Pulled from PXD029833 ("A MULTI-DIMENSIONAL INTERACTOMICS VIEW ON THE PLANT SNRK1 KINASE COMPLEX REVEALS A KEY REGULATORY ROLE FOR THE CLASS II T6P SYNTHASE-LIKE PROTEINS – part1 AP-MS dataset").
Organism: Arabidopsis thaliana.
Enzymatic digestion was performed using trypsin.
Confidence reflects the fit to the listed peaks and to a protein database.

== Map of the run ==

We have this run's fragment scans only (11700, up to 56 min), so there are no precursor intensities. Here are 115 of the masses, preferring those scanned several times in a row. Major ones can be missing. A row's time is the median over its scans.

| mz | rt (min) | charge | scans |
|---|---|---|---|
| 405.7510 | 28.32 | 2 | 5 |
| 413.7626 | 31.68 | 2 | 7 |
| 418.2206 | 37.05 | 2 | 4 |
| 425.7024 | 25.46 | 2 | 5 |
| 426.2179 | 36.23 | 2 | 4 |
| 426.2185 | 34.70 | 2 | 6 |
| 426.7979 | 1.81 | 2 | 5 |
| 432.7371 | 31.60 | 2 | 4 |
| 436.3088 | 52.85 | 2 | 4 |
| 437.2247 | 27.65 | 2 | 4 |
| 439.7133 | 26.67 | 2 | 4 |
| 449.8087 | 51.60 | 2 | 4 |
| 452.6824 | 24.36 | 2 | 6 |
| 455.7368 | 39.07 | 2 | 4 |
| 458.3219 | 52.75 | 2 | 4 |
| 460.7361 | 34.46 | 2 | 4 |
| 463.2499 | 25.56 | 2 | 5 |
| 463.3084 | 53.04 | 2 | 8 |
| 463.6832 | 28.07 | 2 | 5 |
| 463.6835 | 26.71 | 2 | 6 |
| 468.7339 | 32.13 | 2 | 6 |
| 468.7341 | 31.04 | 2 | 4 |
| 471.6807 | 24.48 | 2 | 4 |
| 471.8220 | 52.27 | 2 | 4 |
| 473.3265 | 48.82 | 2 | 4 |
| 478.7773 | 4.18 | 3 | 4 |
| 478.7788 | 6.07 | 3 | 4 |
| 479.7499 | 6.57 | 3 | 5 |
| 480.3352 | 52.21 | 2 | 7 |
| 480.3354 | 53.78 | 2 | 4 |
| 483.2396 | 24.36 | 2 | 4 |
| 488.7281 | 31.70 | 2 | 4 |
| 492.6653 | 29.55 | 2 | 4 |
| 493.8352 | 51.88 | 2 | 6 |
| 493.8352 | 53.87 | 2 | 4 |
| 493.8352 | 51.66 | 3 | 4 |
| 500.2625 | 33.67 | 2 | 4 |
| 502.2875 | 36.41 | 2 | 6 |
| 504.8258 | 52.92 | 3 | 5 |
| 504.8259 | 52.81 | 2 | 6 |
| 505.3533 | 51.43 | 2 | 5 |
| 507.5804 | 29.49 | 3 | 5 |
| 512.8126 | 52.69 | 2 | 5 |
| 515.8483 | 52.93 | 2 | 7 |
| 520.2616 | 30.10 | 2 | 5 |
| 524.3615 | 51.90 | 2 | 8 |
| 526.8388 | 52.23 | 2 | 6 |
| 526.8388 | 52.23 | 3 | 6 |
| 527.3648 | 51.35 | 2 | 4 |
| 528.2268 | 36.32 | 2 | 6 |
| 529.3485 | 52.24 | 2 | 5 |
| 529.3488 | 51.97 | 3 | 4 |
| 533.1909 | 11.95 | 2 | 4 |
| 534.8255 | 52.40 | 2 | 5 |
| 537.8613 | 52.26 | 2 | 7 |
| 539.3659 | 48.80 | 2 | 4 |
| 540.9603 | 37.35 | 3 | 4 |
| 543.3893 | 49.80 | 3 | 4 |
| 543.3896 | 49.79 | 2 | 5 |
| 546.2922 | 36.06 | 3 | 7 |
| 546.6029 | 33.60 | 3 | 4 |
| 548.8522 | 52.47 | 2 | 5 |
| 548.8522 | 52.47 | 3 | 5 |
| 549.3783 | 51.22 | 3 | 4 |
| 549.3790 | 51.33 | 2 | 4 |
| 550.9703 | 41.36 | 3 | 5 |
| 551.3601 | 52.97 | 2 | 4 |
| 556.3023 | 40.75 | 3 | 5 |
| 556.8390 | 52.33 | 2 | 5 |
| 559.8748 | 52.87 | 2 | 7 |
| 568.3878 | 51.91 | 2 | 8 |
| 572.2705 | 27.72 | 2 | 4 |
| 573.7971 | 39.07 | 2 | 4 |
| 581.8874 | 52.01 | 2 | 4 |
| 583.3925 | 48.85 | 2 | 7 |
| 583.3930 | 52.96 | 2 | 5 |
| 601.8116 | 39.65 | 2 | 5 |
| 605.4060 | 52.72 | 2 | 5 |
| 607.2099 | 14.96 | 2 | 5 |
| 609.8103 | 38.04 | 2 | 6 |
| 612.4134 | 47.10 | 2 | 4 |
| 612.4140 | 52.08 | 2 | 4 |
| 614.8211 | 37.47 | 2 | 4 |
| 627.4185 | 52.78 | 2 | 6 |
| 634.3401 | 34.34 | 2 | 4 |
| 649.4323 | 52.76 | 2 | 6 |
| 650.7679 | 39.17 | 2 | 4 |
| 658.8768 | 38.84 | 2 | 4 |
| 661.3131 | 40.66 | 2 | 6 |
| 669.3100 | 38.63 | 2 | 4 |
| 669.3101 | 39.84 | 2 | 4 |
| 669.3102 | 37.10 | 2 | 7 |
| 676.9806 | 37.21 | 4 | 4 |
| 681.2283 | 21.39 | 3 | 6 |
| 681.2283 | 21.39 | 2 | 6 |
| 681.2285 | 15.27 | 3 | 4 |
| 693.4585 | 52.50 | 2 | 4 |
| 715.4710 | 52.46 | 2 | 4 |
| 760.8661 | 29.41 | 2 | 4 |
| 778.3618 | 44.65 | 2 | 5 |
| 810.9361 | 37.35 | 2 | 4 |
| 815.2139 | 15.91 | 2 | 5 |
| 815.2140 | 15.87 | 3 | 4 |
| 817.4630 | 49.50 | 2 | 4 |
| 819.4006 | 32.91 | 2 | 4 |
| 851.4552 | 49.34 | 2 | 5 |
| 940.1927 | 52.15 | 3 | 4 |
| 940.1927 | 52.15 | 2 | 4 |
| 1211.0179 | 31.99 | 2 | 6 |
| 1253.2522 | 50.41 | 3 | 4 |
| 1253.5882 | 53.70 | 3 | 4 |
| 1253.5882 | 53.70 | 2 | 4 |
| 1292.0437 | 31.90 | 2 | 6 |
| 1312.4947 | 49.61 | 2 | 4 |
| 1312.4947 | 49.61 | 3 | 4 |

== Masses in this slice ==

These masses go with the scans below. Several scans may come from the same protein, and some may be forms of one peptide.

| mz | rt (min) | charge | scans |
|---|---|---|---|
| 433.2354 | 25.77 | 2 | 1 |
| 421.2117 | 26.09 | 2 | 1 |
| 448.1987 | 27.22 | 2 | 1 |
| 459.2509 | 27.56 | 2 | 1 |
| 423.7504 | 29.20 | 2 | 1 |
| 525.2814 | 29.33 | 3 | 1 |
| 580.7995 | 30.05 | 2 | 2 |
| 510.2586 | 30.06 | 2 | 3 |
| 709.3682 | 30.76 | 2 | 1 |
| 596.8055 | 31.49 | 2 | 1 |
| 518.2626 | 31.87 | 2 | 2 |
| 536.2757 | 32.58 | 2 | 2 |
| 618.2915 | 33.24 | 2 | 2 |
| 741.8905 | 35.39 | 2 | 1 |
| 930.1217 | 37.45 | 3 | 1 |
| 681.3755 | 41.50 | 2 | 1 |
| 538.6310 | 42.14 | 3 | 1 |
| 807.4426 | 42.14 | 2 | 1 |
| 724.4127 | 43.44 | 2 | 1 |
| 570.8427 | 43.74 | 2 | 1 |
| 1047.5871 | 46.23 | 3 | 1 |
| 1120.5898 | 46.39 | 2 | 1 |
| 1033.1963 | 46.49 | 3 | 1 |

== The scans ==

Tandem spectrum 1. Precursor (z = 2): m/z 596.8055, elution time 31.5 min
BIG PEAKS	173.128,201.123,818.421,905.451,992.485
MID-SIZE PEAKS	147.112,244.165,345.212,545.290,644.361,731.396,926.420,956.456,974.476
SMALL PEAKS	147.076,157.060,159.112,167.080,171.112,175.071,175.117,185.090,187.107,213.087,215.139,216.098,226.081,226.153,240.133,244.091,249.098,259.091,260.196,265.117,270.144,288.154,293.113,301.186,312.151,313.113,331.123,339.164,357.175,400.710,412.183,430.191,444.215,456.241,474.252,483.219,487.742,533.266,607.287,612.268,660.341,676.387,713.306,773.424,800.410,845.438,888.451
Hits:
  SLSSSSVAETPK (confidence 99%)
Protein: Conserved oligomeric Golgi complex subunit 1 (COG1, Q9FFF3)
Labelled peaks: y1 = 147.112; y2 = 244.165; y3 = 345.212; y4 = 474.252; y5 = 545.290; y6 = 644.361; y7 = 731.396; y8 = 818.421; y9 = 905.451; y10 = 992.485; b2 = 201.123; b3 = 288.154; y2-H2O = 226.153; y4-H2O = 456.241; y8-H2O = 800.410; y8-H2O 2+ = 400.710; y10-H2O = 974.476; y10-H2O 2+ = 487.742; b3-H2O = 270.144; b4-H2O = 357.175; a2 = 173.128; int. SS-CO = 147.076; int. SS-H2O = 157.060; int. SV-CO = 159.112; int. VA = 171.112; int. SS = 175.071; int. SV = 187.107

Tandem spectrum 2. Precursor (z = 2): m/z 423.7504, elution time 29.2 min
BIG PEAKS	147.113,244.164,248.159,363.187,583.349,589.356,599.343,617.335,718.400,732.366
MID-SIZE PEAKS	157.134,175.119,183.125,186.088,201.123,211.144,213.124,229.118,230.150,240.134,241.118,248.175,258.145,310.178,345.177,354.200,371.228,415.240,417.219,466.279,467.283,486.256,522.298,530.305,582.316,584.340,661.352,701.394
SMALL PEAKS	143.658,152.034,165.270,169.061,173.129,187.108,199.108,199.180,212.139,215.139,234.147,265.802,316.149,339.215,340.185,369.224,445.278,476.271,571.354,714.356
Hits:
  KELIDTK (confidence 99%)
Protein: Heat shock 70 kDa protein 10, mitochondrial (HSP70-10, Q9LDZ0)
Labelled peaks: y1 = 147.113; y2 = 248.159; y3 = 363.187; y4 = 476.271; y5 = 589.356; y6 = 718.400; b2 = 258.145; b3 = 371.228; b5 = 599.343; y3-H2O = 345.177; b2-H2O = 240.134; b2-NH3 = 241.118; b3-NH3 = 354.200; b4-NH3 = 467.283; b4-NH3 2+ = 234.147; b5-NH3 = 582.316; a2 = 230.150; parent-NH3 2+ = 415.240; int. ID-CO = 201.123; int. ID = 229.118

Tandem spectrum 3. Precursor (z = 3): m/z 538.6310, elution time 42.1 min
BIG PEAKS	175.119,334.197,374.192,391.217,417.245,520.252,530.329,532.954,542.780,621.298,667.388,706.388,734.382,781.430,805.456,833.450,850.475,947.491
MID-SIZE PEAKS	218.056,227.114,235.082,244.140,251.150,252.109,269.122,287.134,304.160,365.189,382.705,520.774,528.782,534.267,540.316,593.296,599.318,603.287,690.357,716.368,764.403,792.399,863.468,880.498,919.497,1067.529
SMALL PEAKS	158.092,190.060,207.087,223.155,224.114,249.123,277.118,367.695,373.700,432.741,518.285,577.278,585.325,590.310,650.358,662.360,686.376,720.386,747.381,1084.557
Hits:
  SRFETLVNHLIER (confidence 99%)
Protein: Heat shock 70 kDa protein 10, mitochondrial (HSP70-10, Q9LDZ0)
Labelled peaks: y1 = 175.119; y2 = 304.160; y3 = 417.245; y4 = 530.329; y5 = 667.388; y5 2+ = 334.197; y6 = 781.430; y6 2+ = 391.217; y7 = 880.498; b2 = 244.140; b4 = 520.252; b5 = 621.298; b6 = 734.382; b6 2+ = 367.695; b7 = 833.450; b8 = 947.491; b9 = 1084.557; b9 2+ = 542.780; b10 2+ = 599.318; b12 2+ = 720.386; y1-NH3 = 158.092; y2-NH3 = 287.134; y5-NH3 = 650.358; y6-NH3 = 764.403; y6-NH3 2+ = 382.705; y7-NH3 = 863.468; b2-NH3 = 227.114; b5-H2O = 603.287; b6-H2O = 716.368; b9-NH3 = 1067.529; b9-NH3 2+ = 534.267; b10-H2O 2+ = 590.310; a6 = 706.388; a7 = 805.456; a8 = 919.497; parent-NH3 3+ = 532.954; int. HL-CO = 223.155; int. NH-CO = 224.114; int. FE-CO = 249.123; int. HL = 251.150; int. NH = 252.109; int. FE = 277.118

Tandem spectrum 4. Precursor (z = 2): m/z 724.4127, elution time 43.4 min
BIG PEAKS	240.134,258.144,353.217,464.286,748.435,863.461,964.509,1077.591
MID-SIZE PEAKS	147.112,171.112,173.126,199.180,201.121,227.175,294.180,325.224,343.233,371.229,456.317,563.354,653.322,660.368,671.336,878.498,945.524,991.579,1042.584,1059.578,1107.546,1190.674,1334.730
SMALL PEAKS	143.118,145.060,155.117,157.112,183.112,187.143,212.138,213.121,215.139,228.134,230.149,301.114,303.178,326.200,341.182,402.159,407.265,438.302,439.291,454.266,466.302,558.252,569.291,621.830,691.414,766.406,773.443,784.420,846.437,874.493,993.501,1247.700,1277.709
Hits:
  LGSILTDGQVGIFK (confidence 99%)
Protein: Conserved oligomeric Golgi complex subunit 1 (COG1, Q9FFF3)
Labelled peaks: y1 = 147.112; y2 = 294.180; y3 = 407.265; y4 = 464.286; y5 = 563.354; y6 = 691.414; y7 = 748.435; y8 = 863.461; y9 = 964.509; y10 = 1077.591; y11 = 1190.674; y12 = 1277.709; y13 = 1334.730; b2 = 171.112; b3 = 258.144; b4 = 371.229; y8-NH3 = 846.437; y10-H2O = 1059.578; b3-H2O = 240.134; b4-H2O = 353.217; b5-H2O = 466.302; a2 = 143.118; a3 = 230.149; a4 = 343.233; int. GS = 145.060; int. SI-CO = 173.126; int. SI-H2O = 183.112; int. LT-CO = 187.143; int. IL-CO = 199.180; int. SI = 201.121; int. LT = 215.139; int. IL = 227.175; int. QV = 228.134; int. DGQ = 301.114; int. TDGQ = 402.159

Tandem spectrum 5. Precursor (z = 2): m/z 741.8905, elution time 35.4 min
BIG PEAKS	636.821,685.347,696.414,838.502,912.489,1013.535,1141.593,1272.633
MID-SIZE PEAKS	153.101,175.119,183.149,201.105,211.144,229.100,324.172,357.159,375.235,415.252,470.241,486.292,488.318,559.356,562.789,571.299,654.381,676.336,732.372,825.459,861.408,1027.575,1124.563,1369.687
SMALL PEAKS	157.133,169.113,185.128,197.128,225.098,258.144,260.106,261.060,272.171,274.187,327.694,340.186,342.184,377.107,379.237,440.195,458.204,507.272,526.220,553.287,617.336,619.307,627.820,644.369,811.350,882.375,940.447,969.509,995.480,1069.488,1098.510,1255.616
Hits:
  IPMQTSEHALTVR (confidence 99%)
Protein: Cleavage and polyadenylation specificity factor subunit 1 (CPSF160, Q9FGR0)
Labelled peaks: y1 = 175.119; y2 = 274.187; y3 = 375.235; y4 = 488.318; y5 = 559.356; y6 = 696.414; y7 = 825.459; y8 = 912.489; y9 = 1013.535; y9 2+ = 507.272; y10 = 1141.593; y11 = 1272.633; y11 2+ = 636.821; y12 = 1369.687; y12 2+ = 685.347; b2 = 211.144; b3 = 342.184; b4 = 470.241; y10-NH3 = 1124.563; y10-NH3 2+ = 562.789; y11-NH3 = 1255.616; y11-H2O 2+ = 627.820; y12-H2O 2+ = 676.336; b3-H2O = 324.172; a2 = 183.149; int. AL-CO = 157.133; int. AL = 185.128; int. PM-CO = 201.105; int. PM = 229.100; int. MQ = 260.106; int. PMQ = 357.159; int. PMQT = 458.204

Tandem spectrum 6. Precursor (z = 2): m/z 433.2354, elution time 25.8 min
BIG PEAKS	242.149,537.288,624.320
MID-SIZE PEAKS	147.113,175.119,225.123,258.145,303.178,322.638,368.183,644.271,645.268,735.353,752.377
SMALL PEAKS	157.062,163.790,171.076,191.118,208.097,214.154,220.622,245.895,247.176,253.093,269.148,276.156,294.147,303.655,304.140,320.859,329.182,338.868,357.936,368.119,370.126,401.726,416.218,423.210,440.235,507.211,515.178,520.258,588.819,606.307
Hits:
  LQSPHQR (confidence 99%)
Protein: Protein ILITYHIA (ILA, F4I893)
Labelled peaks: y1 = 175.119; y2 = 303.178; y3 = 440.235; y4 = 537.288; y4 2+ = 269.148; y5 = 624.320; y6 = 752.377; b2 = 242.149; b3 = 329.182; y3-NH3 = 423.210; y4-NH3 = 520.258; y5-H2O = 606.307; y5-H2O 2+ = 303.655; y6-NH3 = 735.353; y6-NH3 2+ = 368.183; b2-NH3 = 225.123; a2 = 214.154

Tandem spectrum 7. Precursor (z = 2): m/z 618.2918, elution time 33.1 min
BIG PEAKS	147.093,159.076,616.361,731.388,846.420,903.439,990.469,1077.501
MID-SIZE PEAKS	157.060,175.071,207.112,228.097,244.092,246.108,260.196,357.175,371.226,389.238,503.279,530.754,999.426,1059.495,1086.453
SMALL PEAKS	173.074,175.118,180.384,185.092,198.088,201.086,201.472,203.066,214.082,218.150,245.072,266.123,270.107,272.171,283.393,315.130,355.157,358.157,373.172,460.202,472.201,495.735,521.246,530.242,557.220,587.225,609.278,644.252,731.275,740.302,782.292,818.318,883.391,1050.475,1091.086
Hits:
  SASSGDDLNEIK (confidence 99%)
Protein: Heat shock 70 kDa protein 10, mitochondrial (HSP70-10, Q9LDZ0)
Labelled peaks: y2 = 260.196; y3 = 389.238; y4 = 503.279; y5 = 616.361; y6 = 731.388; y7 = 846.420; y8 = 903.439; y9 = 990.469; y9 2+ = 495.735; y10 = 1077.501; b2 = 159.076; b3 = 246.108; y3-H2O = 371.226; y10-H2O = 1059.495; y10-H2O 2+ = 530.242; b3-H2O = 228.097; b4-H2O = 315.130; parent-H2O 2+ = 609.278; int. SS-H2O = 157.060; int. SS = 175.071; int. NE = 244.092; int. LNE = 357.175; int. DLNE = 472.201

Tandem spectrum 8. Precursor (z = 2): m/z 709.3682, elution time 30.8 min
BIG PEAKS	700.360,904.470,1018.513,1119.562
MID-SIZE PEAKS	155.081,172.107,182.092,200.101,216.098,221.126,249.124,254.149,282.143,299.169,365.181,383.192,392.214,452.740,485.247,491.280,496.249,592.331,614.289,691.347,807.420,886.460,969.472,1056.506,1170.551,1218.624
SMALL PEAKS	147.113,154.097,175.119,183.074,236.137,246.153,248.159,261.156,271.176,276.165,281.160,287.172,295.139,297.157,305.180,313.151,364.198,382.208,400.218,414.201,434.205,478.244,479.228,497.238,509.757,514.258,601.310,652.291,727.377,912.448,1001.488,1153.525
Hits:
  QAVTNPTNTVSGTK (confidence 99%)
Protein: Heat shock 70 kDa protein 10, mitochondrial (HSP70-10, Q9LDZ0)
Labelled peaks: y1 = 147.113; y2 = 248.159; y3 = 305.180; y4 = 392.214; y5 = 491.280; y6 = 592.331; y8 = 807.420; y9 = 904.470; y9 2+ = 452.740; y10 = 1018.513; y10 2+ = 509.757; y11 = 1119.562; y12 = 1218.624; b2 = 200.101; b3 = 299.169; b4 = 400.218; b5 = 514.258; y3-H2O = 287.172; y9-H2O = 886.460; y10-NH3 = 1001.488; y12-NH3 2+ = 601.310; b2-H2O = 182.092; b2-NH3 = 183.074; b3-H2O = 281.160; b3-NH3 = 282.143; b4-H2O = 382.208; b4-NH3 = 383.192; b5-H2O = 496.249; b5-NH3 = 497.238; a2 = 172.107; a3 = 271.176; parent-H2O 2+ = 700.360; int. TN = 216.098; int. TNP-H2O = 295.139; int. TNP = 313.151

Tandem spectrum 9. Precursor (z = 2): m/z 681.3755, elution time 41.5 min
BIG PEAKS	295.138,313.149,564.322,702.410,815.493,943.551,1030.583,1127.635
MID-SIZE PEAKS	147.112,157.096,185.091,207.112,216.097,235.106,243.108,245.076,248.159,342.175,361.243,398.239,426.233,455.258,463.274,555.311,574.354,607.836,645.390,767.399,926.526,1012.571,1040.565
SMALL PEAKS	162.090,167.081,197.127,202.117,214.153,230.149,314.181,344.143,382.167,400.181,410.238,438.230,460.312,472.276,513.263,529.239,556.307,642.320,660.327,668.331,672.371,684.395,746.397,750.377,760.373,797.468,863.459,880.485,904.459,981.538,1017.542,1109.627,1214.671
Hits:
  FSPSQIGANVLTK (confidence 99%)
Protein: Heat shock 70 kDa protein 9, mitochondrial (HSP70-9, Q8GUM2)
Labelled peaks: y1 = 147.112; y2 = 248.159; y3 = 361.243; y4 = 460.312; y5 = 574.354; y6 = 645.390; y7 = 702.410; y8 = 815.493; y9 = 943.551; y9 2+ = 472.276; y10 = 1030.583; y11 = 1127.635; y11 2+ = 564.322; y12 = 1214.671; y12 2+ = 607.836; b2 = 235.106; b6 = 660.327; y2-H2O = 230.149; y7-H2O = 684.395; y9-NH3 = 926.526; y9-H2O 2+ = 463.274; y10-H2O = 1012.571; y11-H2O = 1109.627; y11-H2O 2+ = 555.311; b5-H2O = 529.239; b6-H2O = 642.320; a2 = 207.112; parent-H2O 2+ = 672.371; int. SP-CO = 157.096; int. SP-H2O = 167.081; int. SP = 185.091; int. SQ = 216.097; int. GAN = 243.108; int. PSQ-H2O = 295.138; int. PSQ = 313.149; int. GANV = 342.175; int. ANVL = 398.239; int. SPSQ = 400.181; int. PSQI = 426.233

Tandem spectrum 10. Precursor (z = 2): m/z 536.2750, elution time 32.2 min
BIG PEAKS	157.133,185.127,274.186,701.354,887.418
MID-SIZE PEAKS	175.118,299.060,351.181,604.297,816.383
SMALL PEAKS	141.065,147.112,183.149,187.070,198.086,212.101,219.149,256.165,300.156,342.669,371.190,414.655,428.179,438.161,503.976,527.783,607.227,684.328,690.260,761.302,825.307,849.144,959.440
Hits:
  ALADPNTDVR (confidence 99%)
Protein: Protein ILITYHIA (ILA, F4I893)
Labelled peaks: y1 = 175.118; y2 = 274.186; y5 = 604.297; y6 = 701.354; y6 2+ = 351.181; y7 = 816.383; y8 = 887.418; b2 = 185.127; b3 = 256.165; b4 = 371.190; y6-NH3 = 684.328; y6-NH3 2+ = 342.669; a2 = 157.133; int. AD = 187.070; int. PN = 212.101; int. LAD = 300.156; int. DPNT = 428.179

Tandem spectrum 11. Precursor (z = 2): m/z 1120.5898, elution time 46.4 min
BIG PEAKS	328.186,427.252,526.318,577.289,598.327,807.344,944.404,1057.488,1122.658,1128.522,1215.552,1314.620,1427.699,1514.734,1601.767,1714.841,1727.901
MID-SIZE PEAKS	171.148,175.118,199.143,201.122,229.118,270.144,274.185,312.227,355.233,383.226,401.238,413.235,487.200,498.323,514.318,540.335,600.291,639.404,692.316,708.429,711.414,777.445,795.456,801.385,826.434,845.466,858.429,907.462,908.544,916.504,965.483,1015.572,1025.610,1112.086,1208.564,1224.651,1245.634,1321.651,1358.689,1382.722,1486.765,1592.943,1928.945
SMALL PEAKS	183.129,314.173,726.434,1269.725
Hits:
  VVIDVLSSIVSALHDDSSEVR (confidence 99%)
Protein: Protein ILITYHIA (ILA, F4I893)
Labelled peaks: y1 = 175.118; y2 = 274.185; y5 = 577.289; y6 = 692.316; y7 = 807.344; y8 = 944.404; y9 = 1057.488; y10 = 1128.522; y11 = 1215.552; y12 = 1314.620; y13 = 1427.699; y14 = 1514.734; y15 = 1601.767; y15 2+ = 801.385; y16 = 1714.841; y17 2+ = 907.462; y18 = 1928.945; b2 = 199.143; b3 = 312.227; b4 = 427.252; b5 = 526.318; b6 = 639.404; b7 = 726.434; b10 = 1025.610; b7-H2O = 708.429; b8-H2O = 795.456; b9-H2O = 908.544; a2 = 171.148; a5 = 498.323; int. LS = 201.122; int. ID = 229.118; int. VID = 328.186; int. LSSI = 401.238

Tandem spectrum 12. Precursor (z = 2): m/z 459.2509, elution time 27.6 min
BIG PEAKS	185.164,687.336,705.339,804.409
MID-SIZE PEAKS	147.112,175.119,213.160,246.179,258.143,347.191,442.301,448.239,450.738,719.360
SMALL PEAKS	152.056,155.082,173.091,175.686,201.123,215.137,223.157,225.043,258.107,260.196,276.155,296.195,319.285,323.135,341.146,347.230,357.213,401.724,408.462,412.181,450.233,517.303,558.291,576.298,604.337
Hits:
  LVEQTAEK (confidence 99%)
Protein: a variant or close relative of Protein FREE1 (FREE1, Q9ASS2)
Labelled peaks: y1 = 147.112; y2 = 276.155; y3 = 347.191; y4 = 448.239; y5 = 576.298; y6 = 705.339; y7 = 804.409; b2 = 213.160; y2-H2O = 258.143; y5-H2O = 558.291; y6-H2O = 687.336; a2 = 185.164; parent-NH3 2+ = 450.738; int. TA-H2O = 155.082; int. TA = 173.091; int. EQ = 258.107

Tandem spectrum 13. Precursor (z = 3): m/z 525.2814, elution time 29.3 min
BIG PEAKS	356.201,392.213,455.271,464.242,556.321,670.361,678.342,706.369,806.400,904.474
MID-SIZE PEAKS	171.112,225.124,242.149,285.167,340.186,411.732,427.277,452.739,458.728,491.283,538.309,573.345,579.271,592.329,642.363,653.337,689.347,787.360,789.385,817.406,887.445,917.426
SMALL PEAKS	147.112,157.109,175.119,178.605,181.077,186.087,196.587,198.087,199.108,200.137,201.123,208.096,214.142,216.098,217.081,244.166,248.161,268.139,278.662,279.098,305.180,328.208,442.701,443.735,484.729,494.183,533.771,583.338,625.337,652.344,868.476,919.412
Relative to scan 8, this peptide measures about 156.10 Da heavier. Recurring here: that scan's y1, y2, y3, y4, y5, y6, y9 and y9 2+. Moved by the same mass: scan 8's b2 to 356.201 (b3 here), b3 to 455.271 (b4 here), b4 to 556.321 (b5 here), b5 to 670.361 (b6 here).
Hits:
  RQAVTNPTNTVSGTK (confidence 99%)
Protein: Heat shock 70 kDa protein 10, mitochondrial (HSP70-10, Q9LDZ0)
Labelled peaks: y1 = 147.112; y2 = 248.161; y3 = 305.180; y4 = 392.213; y5 = 491.283; y6 = 592.329; y7 = 706.369; y9 = 904.474; y9 2+ = 452.739; b2 = 285.167; b3 = 356.201; b3 2+ = 178.605; b4 = 455.271; b5 = 556.321; b5 2+ = 278.662; b6 = 670.361; y7-NH3 = 689.347; y9-NH3 = 887.445; y9-H2O 2+ = 443.735; b2-NH3 = 268.139; b5-H2O = 538.309; b6-H2O = 652.344; b6-NH3 = 653.337; b10-NH3 2+ = 533.771; a3 = 328.208; a4 = 427.277; a6 = 642.363; int. AV = 171.112; int. TN-H2O = 198.087; int. PT = 199.108; int. VT = 201.123; int. TN = 216.098

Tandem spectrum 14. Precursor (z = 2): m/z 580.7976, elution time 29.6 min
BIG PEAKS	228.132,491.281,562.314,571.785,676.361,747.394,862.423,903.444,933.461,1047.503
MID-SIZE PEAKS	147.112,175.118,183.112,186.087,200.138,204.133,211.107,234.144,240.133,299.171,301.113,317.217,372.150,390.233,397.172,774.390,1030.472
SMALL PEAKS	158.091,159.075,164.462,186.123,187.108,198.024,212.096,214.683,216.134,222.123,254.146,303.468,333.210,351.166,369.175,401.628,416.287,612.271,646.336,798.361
Hits:
  INADANATGVSK (confidence 99%)
Protein: Cleavage and polyadenylation specificity factor subunit 1 (CPSF160, Q9FGR0)
Labelled peaks: y1 = 147.112; y2 = 234.144; y3 = 333.210; y4 = 390.233; y5 = 491.281; y6 = 562.314; y7 = 676.361; y8 = 747.394; y9 = 862.423; y10 = 933.461; y11 = 1047.503; b2 = 228.132; b3 = 299.171; y2-H2O = 216.134; y11-NH3 = 1030.472; b2-NH3 = 211.107; b4-NH3 = 397.172; a2 = 200.138; int. NA-CO = 158.091; int. TG = 159.075; int. NA = 186.087; int. VS = 187.108; int. NAD = 301.113; int. NADA = 372.150

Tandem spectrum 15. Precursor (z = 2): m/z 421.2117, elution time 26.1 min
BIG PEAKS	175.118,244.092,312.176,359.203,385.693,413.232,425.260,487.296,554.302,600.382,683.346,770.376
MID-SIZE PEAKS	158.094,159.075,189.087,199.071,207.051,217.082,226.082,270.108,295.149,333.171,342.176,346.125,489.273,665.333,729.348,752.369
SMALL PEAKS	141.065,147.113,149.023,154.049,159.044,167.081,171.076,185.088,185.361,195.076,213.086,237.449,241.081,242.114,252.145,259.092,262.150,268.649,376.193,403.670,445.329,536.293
Hits:
  ASEEIHR (confidence 99%)
Protein: Conserved oligomeric Golgi complex subunit 1 (COG1, Q9FFF3)
Labelled peaks: y1 = 175.118; y2 = 312.176; y3 = 425.260; y4 = 554.302; y5 = 683.346; y5 2+ = 342.176; y6 = 770.376; y6 2+ = 385.693; b2 = 159.075; y1-NH3 = 158.094; y2-NH3 = 295.149; y4-H2O = 536.293; y4-H2O 2+ = 268.649; y5-H2O = 665.333; y5-H2O 2+ = 333.171; y6-H2O = 752.369; b2-H2O = 141.065; b3-H2O = 270.108; int. SE-CO = 189.087; int. SE-H2O = 199.071; int. SE = 217.082; int. EE-H2O = 241.081; int. EE = 259.092; int. SEE = 346.125

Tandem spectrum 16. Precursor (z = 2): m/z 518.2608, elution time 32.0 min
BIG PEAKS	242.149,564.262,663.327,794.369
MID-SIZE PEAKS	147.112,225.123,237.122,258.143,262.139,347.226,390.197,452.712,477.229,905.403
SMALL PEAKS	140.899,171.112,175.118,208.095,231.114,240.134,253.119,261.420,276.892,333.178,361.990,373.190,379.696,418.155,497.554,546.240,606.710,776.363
Hits:
  LQMVSSGADK (confidence 99%)
Protein: Cleavage and polyadenylation specificity factor subunit 1 (CPSF160, Q9FGR0)
Labelled peaks: y1 = 147.112; y2 = 262.139; y3 = 333.178; y4 = 390.197; y5 = 477.229; y6 = 564.262; y7 = 663.327; y8 = 794.369; b2 = 242.149; b3 = 373.190; y8-H2O = 776.363; y9-NH3 = 905.403; y9-H2O 2+ = 452.712; b2-NH3 = 225.123; int. MV = 231.114

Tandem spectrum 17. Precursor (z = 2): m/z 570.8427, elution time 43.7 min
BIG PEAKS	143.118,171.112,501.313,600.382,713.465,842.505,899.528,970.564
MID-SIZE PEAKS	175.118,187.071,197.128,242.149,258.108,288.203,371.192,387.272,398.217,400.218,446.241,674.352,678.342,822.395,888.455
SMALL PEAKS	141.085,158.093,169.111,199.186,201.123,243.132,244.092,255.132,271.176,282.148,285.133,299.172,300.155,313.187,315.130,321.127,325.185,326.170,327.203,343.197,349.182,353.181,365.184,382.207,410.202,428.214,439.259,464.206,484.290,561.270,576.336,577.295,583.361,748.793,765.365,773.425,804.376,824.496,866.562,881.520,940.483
Hits:
  GLAGELVNVLR (confidence 99%)
Protein: DEAD-box ATP-dependent RNA helicase 5 (RH5, Q9C551)
Labelled peaks: y1 = 175.118; y2 = 288.203; y3 = 387.272; y4 = 501.313; y5 = 600.382; y6 = 713.465; y7 = 842.505; y8 = 899.528; y9 = 970.564; b2 = 171.112; b3 = 242.149; b4 = 299.172; b5 = 428.214; y1-NH3 = 158.093; y2-NH3 = 271.176; y4-NH3 = 484.290; y5-NH3 = 583.361; y7-H2O = 824.496; y8-H2O = 881.520; b5-H2O = 410.202; a2 = 143.118; a5 = 400.218; int. GE = 187.071; int. EL = 243.132; int. AGE = 258.108; int. GEL = 300.155; int. VNV = 313.187; int. LVN = 327.203; int. LAGE = 371.192

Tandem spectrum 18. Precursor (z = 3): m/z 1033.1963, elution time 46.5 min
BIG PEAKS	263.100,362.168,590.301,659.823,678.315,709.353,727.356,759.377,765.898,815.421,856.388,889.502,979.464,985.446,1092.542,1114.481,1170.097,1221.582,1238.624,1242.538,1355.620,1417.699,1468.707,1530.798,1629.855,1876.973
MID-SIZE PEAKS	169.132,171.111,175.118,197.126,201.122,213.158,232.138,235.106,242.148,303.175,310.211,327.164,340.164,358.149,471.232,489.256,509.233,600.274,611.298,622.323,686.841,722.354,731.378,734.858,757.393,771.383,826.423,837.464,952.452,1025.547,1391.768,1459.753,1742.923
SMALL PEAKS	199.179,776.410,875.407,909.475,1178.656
Hits:
  DFVFLHGYIEPVIVILQEEEHTWAGR (confidence 99%)
Protein: Cleavage and polyadenylation specificity factor subunit 1 (CPSF160, Q9FGR0)
Labelled peaks: y1 = 175.118; y2 = 232.138; y3 = 303.175; y4 = 489.256; y5 = 590.301; y6 = 727.356; y8 = 985.446; y9 = 1114.481; y10 = 1242.538; y11 = 1355.620; y11 2+ = 678.315; y12 = 1468.707; y12 2+ = 734.858; y16 = 1876.973; y20 2+ = 1170.097; y21 2+ = 1238.624; b2 = 263.100; b3 = 362.168; b4 = 509.233; b5 = 622.323; b6 = 759.377; b8 = 979.464; b9 = 1092.542; b10 = 1221.582; b10 2+ = 611.298; b11 2+ = 659.823; b12 = 1417.699; b12 2+ = 709.353; b13 = 1530.798; b13 2+ = 765.898; b14 = 1629.855; b15 = 1742.923; a2 = 235.106; a6 = 731.378; int. PV-CO = 169.132; int. PV = 197.126; int. VI = 213.158; int. LQ = 242.148; int. PVI = 310.211; int. HGY = 358.149; int. LHGY = 471.232

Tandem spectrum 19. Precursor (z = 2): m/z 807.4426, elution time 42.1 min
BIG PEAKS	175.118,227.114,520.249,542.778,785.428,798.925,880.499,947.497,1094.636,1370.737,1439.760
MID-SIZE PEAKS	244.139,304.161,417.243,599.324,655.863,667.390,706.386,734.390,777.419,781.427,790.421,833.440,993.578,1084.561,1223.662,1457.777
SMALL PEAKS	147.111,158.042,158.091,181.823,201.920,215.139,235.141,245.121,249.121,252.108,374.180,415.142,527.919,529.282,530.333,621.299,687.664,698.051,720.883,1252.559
Same neutral mass as scan 3, in a different charge state and at about the same time. Shared peaks include scan 3's b10 2+, y1, y2, y3, y4, y5, y6 and y7.
Hits:
  SRFETLVNHLIER (confidence 99%)
Protein: Heat shock 70 kDa protein 10, mitochondrial (HSP70-10, Q9LDZ0)
Labelled peaks: y1 = 175.118; y2 = 304.161; y3 = 417.243; y4 = 530.333; y5 = 667.390; y6 = 781.427; y7 = 880.499; y8 = 993.578; y9 = 1094.636; y10 = 1223.662; y11 = 1370.737; b2 = 244.139; b4 = 520.249; b5 = 621.299; b6 = 734.390; b7 = 833.440; b8 = 947.497; b9 = 1084.561; b9 2+ = 542.778; b10 2+ = 599.324; b11 2+ = 655.863; b12 = 1439.760; y1-NH3 = 158.091; b2-NH3 = 227.114; b3-NH3 = 374.180; a6 = 706.386; parent-NH3 2+ = 798.925; int. TL = 215.139; int. NH = 252.108

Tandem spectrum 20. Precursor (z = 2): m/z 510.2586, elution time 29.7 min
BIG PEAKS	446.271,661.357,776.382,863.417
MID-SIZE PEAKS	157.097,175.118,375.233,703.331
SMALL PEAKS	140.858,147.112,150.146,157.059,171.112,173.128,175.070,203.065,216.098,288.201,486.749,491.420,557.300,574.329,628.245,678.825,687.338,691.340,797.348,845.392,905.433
Hits:
  GVSDSQASIR (confidence 99%)
Protein: Protein ILITYHIA (ILA, F4I893)
Labelled peaks: y1 = 175.118; y2 = 288.201; y3 = 375.233; y4 = 446.271; y5 = 574.329; y6 = 661.357; y7 = 776.382; y8 = 863.417; b2 = 157.097; b9 = 845.392; y5-NH3 = 557.300; b7-NH3 = 628.245; int. SD-CO = 175.070; int. SD = 203.065; int. SQ = 216.098

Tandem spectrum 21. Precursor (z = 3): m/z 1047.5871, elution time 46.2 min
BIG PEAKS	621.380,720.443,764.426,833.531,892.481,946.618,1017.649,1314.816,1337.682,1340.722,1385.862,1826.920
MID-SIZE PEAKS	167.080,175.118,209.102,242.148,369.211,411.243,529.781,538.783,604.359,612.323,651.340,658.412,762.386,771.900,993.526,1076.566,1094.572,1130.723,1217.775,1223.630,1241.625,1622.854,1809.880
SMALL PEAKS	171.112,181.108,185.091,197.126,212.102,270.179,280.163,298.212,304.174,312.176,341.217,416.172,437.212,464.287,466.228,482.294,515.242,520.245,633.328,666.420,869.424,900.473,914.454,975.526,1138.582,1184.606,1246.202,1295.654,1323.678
Hits:
  HALDTLLQTTFVNSVDAPSLALLVPIVHR (confidence 99%)
Protein: Protein ILITYHIA (ILA, F4I893)
Labelled peaks: y1 = 175.118; y2 = 312.176; y3 = 411.243; y5 = 621.380; y6 = 720.443; y7 = 833.531; y8 = 946.618; y9 = 1017.649; y10 = 1130.723; y11 = 1217.775; y12 = 1314.816; y13 = 1385.862; b2 = 209.102; b4 = 437.212; b6 = 651.340; b7 = 764.426; b8 = 892.481; b9 = 993.526; b10 = 1094.572; b12 = 1340.722; b17 = 1826.920; y5-NH3 = 604.359; b3-H2O = 304.174; b5-H2O = 520.245; b6-H2O = 633.328; b9-H2O = 975.526; b10-H2O = 1076.566; b10-H2O 2+ = 538.783; b11-H2O = 1223.630; b11-H2O 2+ = 612.323; b12-NH3 = 1323.678; b14-H2O 2+ = 762.386; b15-H2O = 1622.854; b17-NH3 = 1809.880; a2 = 181.108; int. PS-H2O = 167.080; int. PS = 185.091; int. VP = 197.126; int. LQ = 242.148; int. LAL = 298.212; int. APSL = 369.211; int. NSVD = 416.172; int. PSLAL = 482.294

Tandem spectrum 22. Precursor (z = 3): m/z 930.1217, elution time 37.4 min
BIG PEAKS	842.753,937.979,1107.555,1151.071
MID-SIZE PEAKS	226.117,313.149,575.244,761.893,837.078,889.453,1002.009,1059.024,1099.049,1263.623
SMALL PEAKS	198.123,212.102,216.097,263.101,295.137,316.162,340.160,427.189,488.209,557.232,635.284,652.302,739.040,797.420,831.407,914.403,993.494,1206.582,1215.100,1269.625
Hits:
  FDPQSPNQPPSAPRPQFPNQQPTGR (confidence 90%)
Protein: Translation initiation factor IF3-1, mitochondrial (IF3-1, Q6NLP2)
Labelled peaks: y11 = 1269.625; y13 2+ = 761.893; y16 2+ = 889.453; y17 2+ = 937.979; y18 2+ = 1002.009; y19 2+ = 1059.024; y20 2+ = 1107.555; y21 2+ = 1151.071; y22 2+ = 1215.100; y23 2+ = 1263.623; y23 3+ = 842.753; b2 = 263.101; b4 = 488.209; b5 = 575.244; b8 = 914.403; y3-NH3 = 316.162; y18-NH3 2+ = 993.494; y20-NH3 2+ = 1099.049; y22-NH3 2+ = 1206.582; b5-H2O = 557.232; int. PQ-CO = 198.123; int. PN = 212.102; int. QS = 216.097; int. PQ = 226.117; int. PQS-H2O = 295.137; int. PQS = 313.149; int. PNQ = 340.160; int. QSPN = 427.189; int. PQSPNQ = 652.302

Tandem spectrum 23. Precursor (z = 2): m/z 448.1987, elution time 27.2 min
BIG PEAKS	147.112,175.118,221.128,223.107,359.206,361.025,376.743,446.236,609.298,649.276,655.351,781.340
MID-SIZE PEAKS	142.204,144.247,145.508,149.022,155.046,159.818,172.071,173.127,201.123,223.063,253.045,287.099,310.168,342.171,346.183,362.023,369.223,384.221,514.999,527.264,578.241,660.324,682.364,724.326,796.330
Hits:
  NGDYSPSR (confidence 99%)
Protein: 26S proteasome non-ATPase regulatory subunit 4 homolog (RPN10, P55034)
Labelled peaks: y1 = 175.118; y3 = 359.206; y4 = 446.236; y5 = 609.298; y6 = 724.326; y7 = 781.340; b2 = 172.071; b3 = 287.099; b2-NH3 = 155.046

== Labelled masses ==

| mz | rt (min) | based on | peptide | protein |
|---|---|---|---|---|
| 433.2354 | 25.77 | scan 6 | LQSPHQR | ILA |
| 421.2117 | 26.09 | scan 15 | ASEEIHR | COG1 |
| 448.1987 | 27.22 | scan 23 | NGDYSPSR | RPN10 |
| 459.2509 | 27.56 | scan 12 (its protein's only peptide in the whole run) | LVEQTAEK | a variant or close relative of FREE1 (rests on one peptide) |
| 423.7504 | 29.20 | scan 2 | KELIDTK | HSP70-10 |
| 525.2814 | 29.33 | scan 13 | RQAVTNPTNTVSGTK | HSP70-10 |
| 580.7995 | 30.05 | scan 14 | INADANATGVSK | CPSF160 |
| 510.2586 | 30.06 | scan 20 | GVSDSQASIR | ILA |
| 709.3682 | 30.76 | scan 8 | QAVTNPTNTVSGTK | HSP70-10 |
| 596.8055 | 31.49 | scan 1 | SLSSSSVAETPK | COG1 |
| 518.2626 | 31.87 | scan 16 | LQMVSSGADK | CPSF160 |
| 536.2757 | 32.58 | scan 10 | ALADPNTDVR | ILA |
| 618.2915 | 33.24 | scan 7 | SASSGDDLNEIK | HSP70-10 |
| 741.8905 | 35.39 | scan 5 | IPMQTSEHALTVR | CPSF160 |
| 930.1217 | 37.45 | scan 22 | FDPQSPNQPPSAPRPQFPNQQPTGR | IF3-1 |
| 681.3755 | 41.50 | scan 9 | FSPSQIGANVLTK | HSP70-9 |
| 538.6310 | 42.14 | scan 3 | SRFETLVNHLIER | HSP70-10 |
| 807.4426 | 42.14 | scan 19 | SRFETLVNHLIER | HSP70-10 |
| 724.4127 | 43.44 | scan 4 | LGSILTDGQVGIFK | COG1 |
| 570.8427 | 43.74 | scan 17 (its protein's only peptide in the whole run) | GLAGELVNVLR | RH5 (rests on one peptide) |
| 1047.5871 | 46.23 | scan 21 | HALDTLLQTTFVNSVDAPSLALLVPIVHR | ILA |
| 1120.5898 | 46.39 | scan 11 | VVIDVLSSIVSALHDDSSEVR | ILA |
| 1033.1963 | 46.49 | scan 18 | DFVFLHGYIEPVIVILQEEEHTWAGR | CPSF160 |

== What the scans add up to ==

- Scans 1, 4 and 15: 3 peptides of Conserved oligomeric Golgi complex subunit 1 (COG1, Q9FFF3). These scans cover residues 99-110, 781-787 and 1024-1037 of its 1068 residues.
- Scans 2, 3, 7, 8, 13 and 19: 5 peptides of Heat shock 70 kDa protein 10, mitochondrial (HSP70-10, Q9LDZ0). These scans cover residues 111-125, 352-364, 579-585 and 623-634 of its 682 residues.
- Scans 5, 14, 16 and 18: 4 peptides of Cleavage and polyadenylation specificity factor subunit 1 (CPSF160, Q9FGR0). These scans cover residues 251-276, 526-537, 1103-1115 and 1320-1329 of its 1442 residues.
- Scans 6, 10, 11, 20 and 21: 5 peptides of Protein ILITYHIA (ILA, F4I893). These scans cover residues 460-466, 1286-1295, 1623-1651, 2188-2197 and 2581-2601 of its 2696 residues.